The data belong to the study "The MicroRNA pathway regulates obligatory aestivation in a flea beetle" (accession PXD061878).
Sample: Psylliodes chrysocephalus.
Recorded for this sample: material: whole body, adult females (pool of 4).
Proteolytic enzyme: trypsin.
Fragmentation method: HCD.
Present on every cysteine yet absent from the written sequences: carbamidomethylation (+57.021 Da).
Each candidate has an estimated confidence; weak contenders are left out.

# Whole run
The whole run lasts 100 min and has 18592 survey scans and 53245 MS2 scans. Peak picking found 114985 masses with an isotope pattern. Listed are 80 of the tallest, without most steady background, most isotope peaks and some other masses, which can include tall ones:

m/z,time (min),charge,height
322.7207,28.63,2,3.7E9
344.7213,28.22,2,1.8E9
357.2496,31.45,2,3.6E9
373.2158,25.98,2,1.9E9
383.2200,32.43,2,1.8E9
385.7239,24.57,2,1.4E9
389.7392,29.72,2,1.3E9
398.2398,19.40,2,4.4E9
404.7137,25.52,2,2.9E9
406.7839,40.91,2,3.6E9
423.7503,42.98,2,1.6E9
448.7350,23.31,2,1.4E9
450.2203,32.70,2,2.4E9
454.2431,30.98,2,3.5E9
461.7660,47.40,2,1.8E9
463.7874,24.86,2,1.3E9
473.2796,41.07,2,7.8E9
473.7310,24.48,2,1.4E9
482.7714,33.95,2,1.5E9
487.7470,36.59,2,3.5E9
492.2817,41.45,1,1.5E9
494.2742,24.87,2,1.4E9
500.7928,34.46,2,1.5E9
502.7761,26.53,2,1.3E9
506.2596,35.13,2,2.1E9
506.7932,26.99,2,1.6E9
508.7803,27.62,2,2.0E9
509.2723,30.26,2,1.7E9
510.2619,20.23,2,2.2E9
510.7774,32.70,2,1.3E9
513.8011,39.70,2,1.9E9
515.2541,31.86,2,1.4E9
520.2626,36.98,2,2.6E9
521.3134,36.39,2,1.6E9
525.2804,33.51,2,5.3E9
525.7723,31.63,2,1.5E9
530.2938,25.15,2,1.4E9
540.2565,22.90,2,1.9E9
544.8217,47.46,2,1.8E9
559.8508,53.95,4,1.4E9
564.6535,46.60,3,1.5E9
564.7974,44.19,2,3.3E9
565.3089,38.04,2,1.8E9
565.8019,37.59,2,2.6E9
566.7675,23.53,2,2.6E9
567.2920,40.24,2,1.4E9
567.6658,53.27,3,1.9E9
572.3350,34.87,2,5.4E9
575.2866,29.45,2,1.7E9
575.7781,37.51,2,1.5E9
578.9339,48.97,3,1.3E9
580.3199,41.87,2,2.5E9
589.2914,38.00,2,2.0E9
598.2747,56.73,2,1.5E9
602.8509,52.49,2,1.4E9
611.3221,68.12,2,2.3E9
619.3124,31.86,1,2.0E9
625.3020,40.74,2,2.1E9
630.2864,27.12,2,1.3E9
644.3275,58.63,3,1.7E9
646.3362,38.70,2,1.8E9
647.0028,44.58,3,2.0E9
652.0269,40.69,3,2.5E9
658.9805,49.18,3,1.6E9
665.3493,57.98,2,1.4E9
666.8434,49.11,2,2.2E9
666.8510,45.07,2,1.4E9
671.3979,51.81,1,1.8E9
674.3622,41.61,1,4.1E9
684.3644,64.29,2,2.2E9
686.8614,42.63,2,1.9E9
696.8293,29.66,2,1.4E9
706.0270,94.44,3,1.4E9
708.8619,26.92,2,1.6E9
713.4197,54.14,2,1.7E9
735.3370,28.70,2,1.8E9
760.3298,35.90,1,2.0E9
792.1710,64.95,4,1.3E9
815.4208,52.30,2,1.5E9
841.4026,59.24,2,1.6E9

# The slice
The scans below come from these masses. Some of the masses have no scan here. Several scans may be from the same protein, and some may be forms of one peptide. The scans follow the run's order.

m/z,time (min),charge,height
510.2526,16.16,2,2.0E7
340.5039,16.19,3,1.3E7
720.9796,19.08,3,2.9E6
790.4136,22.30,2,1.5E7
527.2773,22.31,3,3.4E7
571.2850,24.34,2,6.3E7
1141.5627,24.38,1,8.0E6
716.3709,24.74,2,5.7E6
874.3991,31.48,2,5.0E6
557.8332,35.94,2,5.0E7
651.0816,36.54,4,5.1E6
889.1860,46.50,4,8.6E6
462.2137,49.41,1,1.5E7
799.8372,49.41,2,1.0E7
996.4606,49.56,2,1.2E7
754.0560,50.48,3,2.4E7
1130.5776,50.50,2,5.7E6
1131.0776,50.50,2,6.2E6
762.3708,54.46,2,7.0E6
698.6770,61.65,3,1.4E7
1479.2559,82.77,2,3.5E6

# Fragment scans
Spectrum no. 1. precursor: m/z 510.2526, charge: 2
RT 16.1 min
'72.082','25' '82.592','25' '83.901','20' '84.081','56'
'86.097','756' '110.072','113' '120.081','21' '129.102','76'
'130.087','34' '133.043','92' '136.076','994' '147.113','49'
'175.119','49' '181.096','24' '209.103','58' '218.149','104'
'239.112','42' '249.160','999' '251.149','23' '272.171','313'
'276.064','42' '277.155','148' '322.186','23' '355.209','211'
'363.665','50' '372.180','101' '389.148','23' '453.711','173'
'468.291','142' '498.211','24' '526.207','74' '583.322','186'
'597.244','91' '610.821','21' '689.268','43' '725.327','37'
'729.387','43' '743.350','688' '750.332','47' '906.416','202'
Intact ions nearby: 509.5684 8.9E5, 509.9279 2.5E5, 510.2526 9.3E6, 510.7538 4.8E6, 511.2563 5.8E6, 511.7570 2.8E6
Matched peaks: 147.113 y1; 218.149 y2; 355.209 y3; 468.291 y4; 583.322 y5; 743.350 y6; 372.180 y6++; 906.416 y7; 453.711 y7++; 277.155 b2; 129.102 y1-H2O; 130.087 y1-NH3; 363.665 y6-NH3++; 249.160 a2; 209.103 internal-HA; 251.149 internal-IH; 276.064 internal-CD; 322.186 internal-IHA; 389.148 internal-CDI; 526.207 internal-CDIH; 84.081 immonium K-NH3; 86.097 immonium L/I; 110.072 immonium H; 133.043 immonium C(cam); 136.076 immonium Y
Best candidate: LYCDIHAK
Probability: 99%

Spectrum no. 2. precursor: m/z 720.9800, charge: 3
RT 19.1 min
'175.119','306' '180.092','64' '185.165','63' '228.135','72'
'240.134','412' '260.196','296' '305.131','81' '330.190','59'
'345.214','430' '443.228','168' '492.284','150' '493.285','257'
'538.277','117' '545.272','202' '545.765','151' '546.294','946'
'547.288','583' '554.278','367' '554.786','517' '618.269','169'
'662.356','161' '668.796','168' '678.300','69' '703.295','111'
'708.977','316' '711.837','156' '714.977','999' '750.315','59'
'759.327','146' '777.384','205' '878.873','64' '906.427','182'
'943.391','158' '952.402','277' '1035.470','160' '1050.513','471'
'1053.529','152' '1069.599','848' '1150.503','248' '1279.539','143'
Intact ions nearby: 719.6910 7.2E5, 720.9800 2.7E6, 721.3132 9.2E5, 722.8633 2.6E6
Matched peaks: 260.196 y2; 662.356 y5; 777.384 y6; 906.427 y7; 1035.470 y8; 1150.503 y9; 1279.539 y10; 759.327 y12++; 952.402 y15++; 750.315 y12-H2O++; 878.873 y14-H2O++; 943.391 y15-H2O++; 240.134 b2-H2O; 714.977 p-H2O+++
Best candidate: EKEEQHTEDEEDCLEIK
Probability: 99%

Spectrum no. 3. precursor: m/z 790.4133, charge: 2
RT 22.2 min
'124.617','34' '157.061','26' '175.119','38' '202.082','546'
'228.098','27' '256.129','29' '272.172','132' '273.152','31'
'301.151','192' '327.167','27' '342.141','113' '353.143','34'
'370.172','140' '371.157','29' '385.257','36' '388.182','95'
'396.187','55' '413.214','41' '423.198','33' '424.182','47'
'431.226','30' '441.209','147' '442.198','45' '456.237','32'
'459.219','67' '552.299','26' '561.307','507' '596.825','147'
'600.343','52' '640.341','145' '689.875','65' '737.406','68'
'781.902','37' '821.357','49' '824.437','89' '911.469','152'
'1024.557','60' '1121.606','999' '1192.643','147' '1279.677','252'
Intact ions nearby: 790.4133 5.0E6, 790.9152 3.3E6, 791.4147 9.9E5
Matched peaks: 175.119 y1; 272.172 y2; 385.257 y3; 600.343 y5; 737.406 y6; 824.437 y7; 911.469 y8; 456.237 y8++; 1024.557 y9; 1121.606 y10; 561.307 y10++; 1192.643 y11; 596.825 y11++; 1279.677 y12; 640.341 y12++; 689.875 y13++; 202.082 b2; 301.151 b3; 388.182 b4; 459.219 b5; 552.299 y10-H2O++; 370.172 b4-H2O; 371.157 b4-NH3; 441.209 b5-H2O; 442.198 b5-NH3; 273.152 a3; 431.226 a5; 781.902 p-NH3++; 256.129 internal-SAP
Best candidate: SNVSAPLSSHNTLPR
Probability: 99%

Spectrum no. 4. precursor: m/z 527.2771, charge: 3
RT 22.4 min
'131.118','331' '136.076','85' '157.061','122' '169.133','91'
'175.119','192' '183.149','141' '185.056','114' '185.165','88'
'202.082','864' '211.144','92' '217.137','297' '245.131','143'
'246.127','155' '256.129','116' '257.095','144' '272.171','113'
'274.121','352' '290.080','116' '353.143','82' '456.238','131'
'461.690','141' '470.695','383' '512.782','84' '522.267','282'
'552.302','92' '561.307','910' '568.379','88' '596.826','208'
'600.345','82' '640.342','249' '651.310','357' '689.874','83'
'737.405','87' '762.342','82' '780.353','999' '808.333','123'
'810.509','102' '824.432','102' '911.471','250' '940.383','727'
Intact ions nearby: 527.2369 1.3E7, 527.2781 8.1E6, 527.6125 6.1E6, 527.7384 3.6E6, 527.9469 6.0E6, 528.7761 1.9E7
Same neutral mass as scan 3, in a different charge state and at about the same time. The peaks in common include scan 3's y6, y7, y8, y8++, y10++, y11++, y12++ and y13++.
Matched peaks: 175.119 y1; 272.171 y2; 600.345 y5; 737.405 y6; 824.432 y7; 911.471 y8; 456.238 y8++; 512.782 y9++; 561.307 y10++; 596.826 y11++; 640.342 y12++; 689.874 y13++; 202.082 b2; 552.302 y10-H2O++; 185.056 b2-NH3; 256.129 internal-SAP; 522.267 internal-PLSSH
Best candidate: SNVSAPLSSHNTLPR
Probability: 99%

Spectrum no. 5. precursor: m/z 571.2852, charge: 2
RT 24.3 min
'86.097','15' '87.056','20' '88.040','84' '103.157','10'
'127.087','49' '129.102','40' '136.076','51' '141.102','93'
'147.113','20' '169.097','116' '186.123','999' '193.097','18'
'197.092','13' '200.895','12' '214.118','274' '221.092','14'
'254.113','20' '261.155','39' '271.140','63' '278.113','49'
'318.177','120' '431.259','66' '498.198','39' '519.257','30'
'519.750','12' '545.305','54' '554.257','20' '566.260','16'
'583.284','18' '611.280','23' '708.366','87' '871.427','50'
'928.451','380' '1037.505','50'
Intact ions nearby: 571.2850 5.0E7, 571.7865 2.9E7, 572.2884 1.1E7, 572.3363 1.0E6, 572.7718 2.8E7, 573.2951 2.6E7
Matched peaks: 147.113 y1; 261.155 y2; 318.177 y3; 431.259 y4; 545.305 y5; 708.366 y6; 871.427 y7; 928.451 y8; 214.118 b2; 271.140 b3; 129.102 y1-H2O; 197.092 b2-NH3; 254.113 b3-NH3; 87.056 a1; 186.123 a2; 193.097 internal-GY-CO; 221.092 internal-GY; 278.113 internal-YN; 498.198 internal-GYYN; 554.257 internal-YYNI; 86.097 immonium L/I; 136.076 immonium Y
Best candidate: NVGYYNIGNK
Probability: 99%

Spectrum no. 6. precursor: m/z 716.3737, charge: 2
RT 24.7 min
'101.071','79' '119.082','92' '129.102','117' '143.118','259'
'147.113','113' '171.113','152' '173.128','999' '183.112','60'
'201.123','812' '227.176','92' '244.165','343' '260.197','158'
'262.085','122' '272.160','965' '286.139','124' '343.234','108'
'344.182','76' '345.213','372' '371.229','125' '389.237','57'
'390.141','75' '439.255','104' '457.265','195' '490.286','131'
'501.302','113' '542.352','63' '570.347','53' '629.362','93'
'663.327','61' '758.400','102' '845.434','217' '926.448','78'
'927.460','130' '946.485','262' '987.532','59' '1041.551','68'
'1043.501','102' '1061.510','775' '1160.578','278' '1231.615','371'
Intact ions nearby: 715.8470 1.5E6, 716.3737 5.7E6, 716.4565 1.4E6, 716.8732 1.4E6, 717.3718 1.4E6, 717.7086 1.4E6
Matched peaks: 147.113 y1; 244.165 y2; 345.213 y3; 501.302 y5; 629.362 y6; 758.400 y7; 845.434 y8; 946.485 y9; 1061.510 y10; 1160.578 y11; 1231.615 y12; 201.123 b2; 272.160 b3; 371.229 b4; 129.102 y1-H2O; 1043.501 y10-H2O; 183.112 b2-H2O; 173.128 a2; 343.234 a4; 143.118 internal-AV-CO; 171.113 internal-AV; 286.139 internal-AVD; 101.071 immonium Q
Best candidate: SIAVDTSEQGVTPK
Probability: 99%

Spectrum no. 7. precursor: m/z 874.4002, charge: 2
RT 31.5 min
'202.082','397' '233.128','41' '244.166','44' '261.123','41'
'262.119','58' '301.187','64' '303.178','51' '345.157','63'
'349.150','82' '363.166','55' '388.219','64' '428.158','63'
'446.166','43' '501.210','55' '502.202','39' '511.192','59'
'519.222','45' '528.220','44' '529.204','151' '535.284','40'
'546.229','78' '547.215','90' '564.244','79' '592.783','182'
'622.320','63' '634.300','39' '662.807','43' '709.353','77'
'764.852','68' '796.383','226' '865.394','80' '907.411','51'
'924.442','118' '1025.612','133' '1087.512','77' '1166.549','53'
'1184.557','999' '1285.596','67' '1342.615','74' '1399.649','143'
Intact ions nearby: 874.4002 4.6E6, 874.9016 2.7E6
Matched peaks: 244.166 y2; 301.187 y3; 388.219 y4; 535.284 y5; 622.320 y6; 709.353 y7; 796.383 y8; 924.442 y9; 1087.512 y10; 1184.557 y11; 592.783 y11++; 1285.596 y12; 1399.649 y14; 202.082 b2; 349.150 b3; 564.244 b6; 907.411 y9-NH3; 1166.549 y11-H2O; 634.300 y12-H2O++; 662.807 y13-H2O++; 764.852 y15-H2O++; 446.166 b5-NH3; 546.229 b6-H2O; 547.215 b6-NH3; 865.394 p-H2O++; 233.128 internal-PY-CO; 261.123 internal-PY; 262.119 internal-NF; 363.166 internal-FGGT
Best candidate: SNFGGTPYQSSSFSGPK
Probability: 99%

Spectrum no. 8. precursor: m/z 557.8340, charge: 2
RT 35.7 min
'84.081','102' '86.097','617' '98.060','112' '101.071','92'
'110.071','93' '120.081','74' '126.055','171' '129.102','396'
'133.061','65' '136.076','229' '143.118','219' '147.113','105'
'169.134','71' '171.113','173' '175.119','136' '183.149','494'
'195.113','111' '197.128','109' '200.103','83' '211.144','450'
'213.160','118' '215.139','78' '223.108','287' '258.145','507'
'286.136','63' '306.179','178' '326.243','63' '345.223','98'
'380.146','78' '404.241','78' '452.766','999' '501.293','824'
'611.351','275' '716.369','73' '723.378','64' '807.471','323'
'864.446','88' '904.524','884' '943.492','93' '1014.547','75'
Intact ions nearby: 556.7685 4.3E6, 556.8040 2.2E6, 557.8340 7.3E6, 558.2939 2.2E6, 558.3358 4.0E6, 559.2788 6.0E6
Matched peaks: 175.119 y1; 611.351 y5; 306.179 y5++; 807.471 y7; 404.241 y7++; 904.524 y8; 452.766 y8++; 501.293 y9++; 211.144 b2; 183.149 a2; 169.134 internal-PV-CO; 195.113 internal-PP; 197.128 internal-PV; 86.097 immonium L/I
Best candidate: IPPPVPPIER
Probability: 85%

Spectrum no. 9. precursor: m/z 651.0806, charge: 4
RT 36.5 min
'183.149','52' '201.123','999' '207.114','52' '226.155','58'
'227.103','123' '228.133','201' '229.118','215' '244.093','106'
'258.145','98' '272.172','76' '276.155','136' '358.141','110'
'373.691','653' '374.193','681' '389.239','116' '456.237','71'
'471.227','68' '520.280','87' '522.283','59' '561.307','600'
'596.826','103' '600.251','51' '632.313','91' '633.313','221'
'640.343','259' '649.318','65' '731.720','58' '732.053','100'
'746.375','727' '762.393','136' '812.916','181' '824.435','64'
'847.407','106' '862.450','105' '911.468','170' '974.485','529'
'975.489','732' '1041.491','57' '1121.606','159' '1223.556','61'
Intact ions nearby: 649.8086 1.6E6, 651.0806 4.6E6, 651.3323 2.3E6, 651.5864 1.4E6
Against scan 3, this peptide measures about 1021.48 Da heavier. Recurring here: scan 3's y2, y7, y8, y8++, y10, y10++, y11++ and y12++.
Matched peaks: 272.172 y2; 824.435 y7; 911.468 y8; 456.237 y8++; 1121.606 y10; 561.307 y10++; 596.826 y11++; 640.343 y12++; 731.720 y21+++; 244.093 b3-H2O; 258.145 internal-VSA; 732.053 y21+++ iso1
Best candidate: SSSFSGPKPFSNVSAPLSSHNTLPR
Probability: 90%

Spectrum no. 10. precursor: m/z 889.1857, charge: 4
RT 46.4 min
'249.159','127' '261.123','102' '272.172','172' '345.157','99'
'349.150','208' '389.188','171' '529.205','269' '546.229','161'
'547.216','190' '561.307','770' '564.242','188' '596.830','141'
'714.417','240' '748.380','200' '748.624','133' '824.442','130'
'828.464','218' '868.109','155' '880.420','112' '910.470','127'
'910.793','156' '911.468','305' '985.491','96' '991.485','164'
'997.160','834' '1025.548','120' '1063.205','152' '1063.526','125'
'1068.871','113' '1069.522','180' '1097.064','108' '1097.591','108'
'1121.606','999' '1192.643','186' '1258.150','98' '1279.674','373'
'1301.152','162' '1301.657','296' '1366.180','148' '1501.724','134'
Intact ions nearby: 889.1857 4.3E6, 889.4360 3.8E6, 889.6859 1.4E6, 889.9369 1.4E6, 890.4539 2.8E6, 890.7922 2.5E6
Matched peaks: 272.172 y2; 824.442 y7; 911.468 y8; 1121.606 y10; 561.307 y10++; 1192.643 y11; 596.830 y11++; 1279.674 y12; 1097.064 y21++; 1301.152 y25++; 910.470 y26+++; 997.160 y28+++; 1068.871 y31+++; 349.150 b3; 564.242 b6; 546.229 b6-H2O; 547.216 b6-NH3; 261.123 internal-PY; 1301.657 y25++ iso1
Best candidate: SNFGGTPYQSSSFSGPKPFSNVSAPLSSHNTLPR via the M+1 peak
Probability: 90%

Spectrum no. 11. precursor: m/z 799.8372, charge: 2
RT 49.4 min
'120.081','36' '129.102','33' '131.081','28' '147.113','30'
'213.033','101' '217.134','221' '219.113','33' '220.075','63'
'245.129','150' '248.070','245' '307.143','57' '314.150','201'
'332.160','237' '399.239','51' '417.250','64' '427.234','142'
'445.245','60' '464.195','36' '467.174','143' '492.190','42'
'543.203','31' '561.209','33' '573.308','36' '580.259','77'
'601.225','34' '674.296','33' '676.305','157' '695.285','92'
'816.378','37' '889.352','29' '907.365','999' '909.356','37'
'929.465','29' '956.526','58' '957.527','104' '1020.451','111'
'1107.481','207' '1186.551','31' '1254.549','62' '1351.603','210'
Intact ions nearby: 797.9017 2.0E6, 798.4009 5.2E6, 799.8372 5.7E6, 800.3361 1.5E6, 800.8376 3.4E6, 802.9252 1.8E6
Matched peaks: 147.113 y1; 307.143 y2; 467.174 y3; 580.259 y4; 695.285 y5; 907.365 y7; 1020.451 y8; 1107.481 y9; 1254.549 y10; 1351.603 y11; 676.305 y11++; 248.070 b2; 492.190 b4; 129.102 y1-H2O; 889.352 y7-H2O; 561.209 b5-H2O; 674.296 b6-H2O; 220.075 a2; 464.195 a4; 217.134 internal-PF-CO; 245.129 internal-PF; 314.150 internal-PFS-H2O; 332.160 internal-PFS; 445.245 internal-PFSI; 601.225 internal-PDDIC; 120.081 immonium F
Best candidate: SCPFSIPDDICCK
Probability: 99%

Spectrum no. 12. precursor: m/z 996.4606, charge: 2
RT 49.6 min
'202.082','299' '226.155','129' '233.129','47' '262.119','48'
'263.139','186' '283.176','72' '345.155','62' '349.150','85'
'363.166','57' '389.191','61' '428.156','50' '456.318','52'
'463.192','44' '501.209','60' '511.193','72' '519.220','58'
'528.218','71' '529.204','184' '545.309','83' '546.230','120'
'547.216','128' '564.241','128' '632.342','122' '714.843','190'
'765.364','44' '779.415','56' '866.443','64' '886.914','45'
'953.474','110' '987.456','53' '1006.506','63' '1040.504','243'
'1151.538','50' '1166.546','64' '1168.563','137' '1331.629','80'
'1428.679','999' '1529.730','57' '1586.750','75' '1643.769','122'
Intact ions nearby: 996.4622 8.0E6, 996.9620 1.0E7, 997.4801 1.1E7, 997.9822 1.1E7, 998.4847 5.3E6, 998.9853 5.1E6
Relative to scan 7, the neutral mass is about 244.12 Da heavier. Shared peaks include scan 7's b2, b3 and b6. Shifted by that mass: scan 7's y3 to 545.309 (y5 here), y4 to 632.342 (y6 here), y5 to 779.415 (y7 here), y6 to 866.443 (y8 here), y7 to 953.474 (y9 here).
Matched peaks: 263.139 y2; 545.309 y5; 632.342 y6; 779.415 y7; 866.443 y8; 953.474 y9; 1040.504 y10; 1168.563 y11; 1331.629 y12; 1428.679 y13; 714.843 y13++; 1529.730 y14; 765.364 y14++; 1586.750 y15; 1643.769 y16; 202.082 b2; 349.150 b3; 463.192 b5; 564.241 b6; 1151.538 y11-NH3; 886.914 y17-H2O++; 546.230 b6-H2O; 547.216 b6-NH3; 987.456 p-H2O++; 226.155 internal-PK; 262.119 internal-NF; 283.176 internal-GPK; 363.166 internal-FGGT
Best candidate: SNFGGTPYQSSSFSGPKPF
Probability: 99%

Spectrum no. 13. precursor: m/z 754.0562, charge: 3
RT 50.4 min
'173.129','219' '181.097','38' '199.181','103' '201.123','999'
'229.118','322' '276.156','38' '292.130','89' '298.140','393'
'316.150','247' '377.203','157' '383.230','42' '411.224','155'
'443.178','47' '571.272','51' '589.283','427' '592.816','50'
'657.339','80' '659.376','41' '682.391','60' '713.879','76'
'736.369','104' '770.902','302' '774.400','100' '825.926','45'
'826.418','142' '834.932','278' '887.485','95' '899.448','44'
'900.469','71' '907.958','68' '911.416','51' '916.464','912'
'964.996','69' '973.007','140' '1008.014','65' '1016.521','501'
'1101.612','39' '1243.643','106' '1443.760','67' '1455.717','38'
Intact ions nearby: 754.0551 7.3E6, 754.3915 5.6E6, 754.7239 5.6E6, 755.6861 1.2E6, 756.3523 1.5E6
Matched peaks: 276.156 y2; 377.203 y3; 589.283 y5; 900.469 y8; 592.816 y10++; 657.339 y11++; 713.879 y12++; 770.902 y13++; 834.932 y14++; 916.464 y15++; 973.007 y16++; 1016.521 y17++; 229.118 b2; 316.150 b3; 571.272 y5-H2O; 825.926 y14-H2O++; 826.418 y14-NH3++; 907.958 y15-NH3++; 1008.014 y17-NH3++; 298.140 b3-H2O; 411.224 b4-H2O; 201.123 a2; 292.130 internal-YQ; 443.178 internal-PDTE
Best candidate: DISIYQNLEQRPTIPDTEK
Probability: 99%

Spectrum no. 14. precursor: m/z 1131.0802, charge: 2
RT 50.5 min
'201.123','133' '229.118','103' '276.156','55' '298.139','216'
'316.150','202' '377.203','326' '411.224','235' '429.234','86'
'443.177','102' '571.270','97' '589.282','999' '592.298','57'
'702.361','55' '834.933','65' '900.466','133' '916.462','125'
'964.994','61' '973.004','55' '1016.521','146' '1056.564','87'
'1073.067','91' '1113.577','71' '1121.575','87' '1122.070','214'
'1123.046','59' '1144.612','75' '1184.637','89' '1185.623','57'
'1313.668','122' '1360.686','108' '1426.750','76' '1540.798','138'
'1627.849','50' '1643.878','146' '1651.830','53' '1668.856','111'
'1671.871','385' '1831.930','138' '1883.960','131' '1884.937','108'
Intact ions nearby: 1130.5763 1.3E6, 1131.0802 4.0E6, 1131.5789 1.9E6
Matched peaks: 276.156 y2; 377.203 y3; 589.282 y5; 702.361 y6; 900.466 y8; 1056.564 y9; 1184.637 y10; 1313.668 y11; 1426.750 y12; 1540.798 y13; 1668.856 y14; 834.933 y14++; 1831.930 y15; 916.462 y15++; 973.004 y16++; 1016.521 y17++; 1073.067 y18++; 229.118 b2; 316.150 b3; 429.234 b4; 592.298 b5; 1360.686 b11; 1671.871 b14; 1883.960 b16; 571.270 y5-H2O; 1651.830 y14-NH3; 298.139 b3-H2O; 411.224 b4-H2O; 201.123 a2; 1643.878 a14; 1121.575 p-H2O++; 1122.070 p-NH3++; 443.177 internal-PDTE
Best candidate: DISIYQNLEQRPTIPDTEK via the M+1 peak
Probability: 99%

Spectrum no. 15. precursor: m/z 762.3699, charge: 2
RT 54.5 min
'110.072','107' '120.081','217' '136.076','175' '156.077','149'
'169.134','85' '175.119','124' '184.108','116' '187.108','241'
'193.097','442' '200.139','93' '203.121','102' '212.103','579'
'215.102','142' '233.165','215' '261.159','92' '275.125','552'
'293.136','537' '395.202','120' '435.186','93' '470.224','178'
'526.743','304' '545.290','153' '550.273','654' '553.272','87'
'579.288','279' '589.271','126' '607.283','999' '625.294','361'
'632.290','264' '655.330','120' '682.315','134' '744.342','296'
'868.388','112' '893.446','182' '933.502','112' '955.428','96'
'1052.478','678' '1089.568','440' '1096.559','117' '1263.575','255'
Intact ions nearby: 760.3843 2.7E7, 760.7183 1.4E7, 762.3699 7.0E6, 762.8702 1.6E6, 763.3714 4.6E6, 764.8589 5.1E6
Matched peaks: 175.119 y1; 553.272 y5; 682.315 y6; 868.388 y7; 955.428 y8; 1052.478 y9; 526.743 y9++; 1263.575 y11; 632.290 y11++; 261.159 b2; 233.165 a2; 120.081 immonium F
Best candidate: FLPNPSWEFSSGR
Probability: 99%

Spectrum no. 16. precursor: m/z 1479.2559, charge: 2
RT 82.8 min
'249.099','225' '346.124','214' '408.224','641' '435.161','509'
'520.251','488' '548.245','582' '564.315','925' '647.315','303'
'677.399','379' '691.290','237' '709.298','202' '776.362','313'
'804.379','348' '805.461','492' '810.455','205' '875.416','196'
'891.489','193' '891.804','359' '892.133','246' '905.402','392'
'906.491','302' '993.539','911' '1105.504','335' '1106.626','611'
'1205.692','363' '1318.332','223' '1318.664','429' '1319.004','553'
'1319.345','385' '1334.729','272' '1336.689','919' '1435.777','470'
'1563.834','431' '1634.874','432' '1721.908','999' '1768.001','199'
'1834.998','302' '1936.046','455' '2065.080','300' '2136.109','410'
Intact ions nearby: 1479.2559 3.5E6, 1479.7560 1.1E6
Matched peaks: 408.224 y3; 564.315 y5; 677.399 y6; 805.461 y8; 993.539 y10; 1106.626 y11; 1205.692 y12; 1334.729 y13; 1435.777 y14; 1563.834 y15; 1634.874 y16; 1721.908 y17; 1834.998 y18; 1936.046 y19; 2065.080 y20; 2136.109 y21; 709.298 b6; 691.290 b6-H2O; 804.379 b7-H2O; 875.416 b8-H2O; 1105.504 b10-H2O; 346.124 internal-SEE
Best candidate: LYSEESIAETLSAQTEVLSTGALGVNFK
Probability: 99%

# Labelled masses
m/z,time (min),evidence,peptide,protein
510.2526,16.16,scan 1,LYCDIHAK,PDZ and LIM domain protein Zasp (A0A9P0CZ39)
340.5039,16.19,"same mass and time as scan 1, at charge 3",LYCDIHAK,PDZ and LIM domain protein Zasp (A0A9P0CZ39)
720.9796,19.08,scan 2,EKEEQHTEDEEDCLEIK,PDZ and LIM domain protein Zasp (A0A9P0CZ39)
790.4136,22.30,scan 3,SNVSAPLSSHNTLPR,PDZ and LIM domain protein Zasp (A0A9P0CZ39)
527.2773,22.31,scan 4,SNVSAPLSSHNTLPR,PDZ and LIM domain protein Zasp (A0A9P0CZ39)
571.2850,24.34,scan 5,NVGYYNIGNK,PDZ and LIM domain protein Zasp (A0A9P0CZ39)
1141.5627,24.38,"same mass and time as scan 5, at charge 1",NVGYYNIGNK,PDZ and LIM domain protein Zasp (A0A9P0CZ39)
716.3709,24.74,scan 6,SIAVDTSEQGVTPK,PDZ and LIM domain protein Zasp (A0A9P0CZ39)
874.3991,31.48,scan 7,SNFGGTPYQSSSFSGPK,PDZ and LIM domain protein Zasp (A0A9P0CZ39)
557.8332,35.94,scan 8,IPPPVPPIER,PDZ and LIM domain protein Zasp (A0A9P0CZ39)
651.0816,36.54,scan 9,SSSFSGPKPFSNVSAPLSSHNTLPR,PDZ and LIM domain protein Zasp (A0A9P0CZ39)
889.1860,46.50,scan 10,SNFGGTPYQSSSFSGPKPFSNVSAPLSSHNTLPR via the M+1 peak,PDZ and LIM domain protein Zasp (A0A9P0CZ39)
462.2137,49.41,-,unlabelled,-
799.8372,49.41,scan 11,SCPFSIPDDICCK,PDZ and LIM domain protein Zasp (A0A9P0CZ39)
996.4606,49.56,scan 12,SNFGGTPYQSSSFSGPKPF,PDZ and LIM domain protein Zasp (A0A9P0CZ39)
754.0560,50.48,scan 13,DISIYQNLEQRPTIPDTEK,PDZ and LIM domain protein Zasp (A0A9P0CZ39)
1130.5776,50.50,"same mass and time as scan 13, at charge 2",DISIYQNLEQRPTIPDTEK,PDZ and LIM domain protein Zasp (A0A9P0CZ39)
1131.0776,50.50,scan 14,DISIYQNLEQRPTIPDTEK via the M+1 peak,PDZ and LIM domain protein Zasp (A0A9P0CZ39)
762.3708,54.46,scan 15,FLPNPSWEFSSGR,PDZ and LIM domain protein Zasp (A0A9P0CZ39)
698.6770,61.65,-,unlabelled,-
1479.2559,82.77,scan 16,LYSEESIAETLSAQTEVLSTGALGVNFK,PDZ and LIM domain protein Zasp (A0A9P0CZ39)

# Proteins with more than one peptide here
- Scans 1, 2, 3, 4, 5, 6, 7, 8, 9, 10, 11, 12, 13, 14, 15 and 16: 14 peptides of PDZ and LIM domain protein Zasp (PSYICH_LOCUS8488, A0A9P0CZ39). These scans cover residues 131-158, 219-232, 276-293, 340-373, 441-457, 465-477 and 505-546 of its 1545 residues.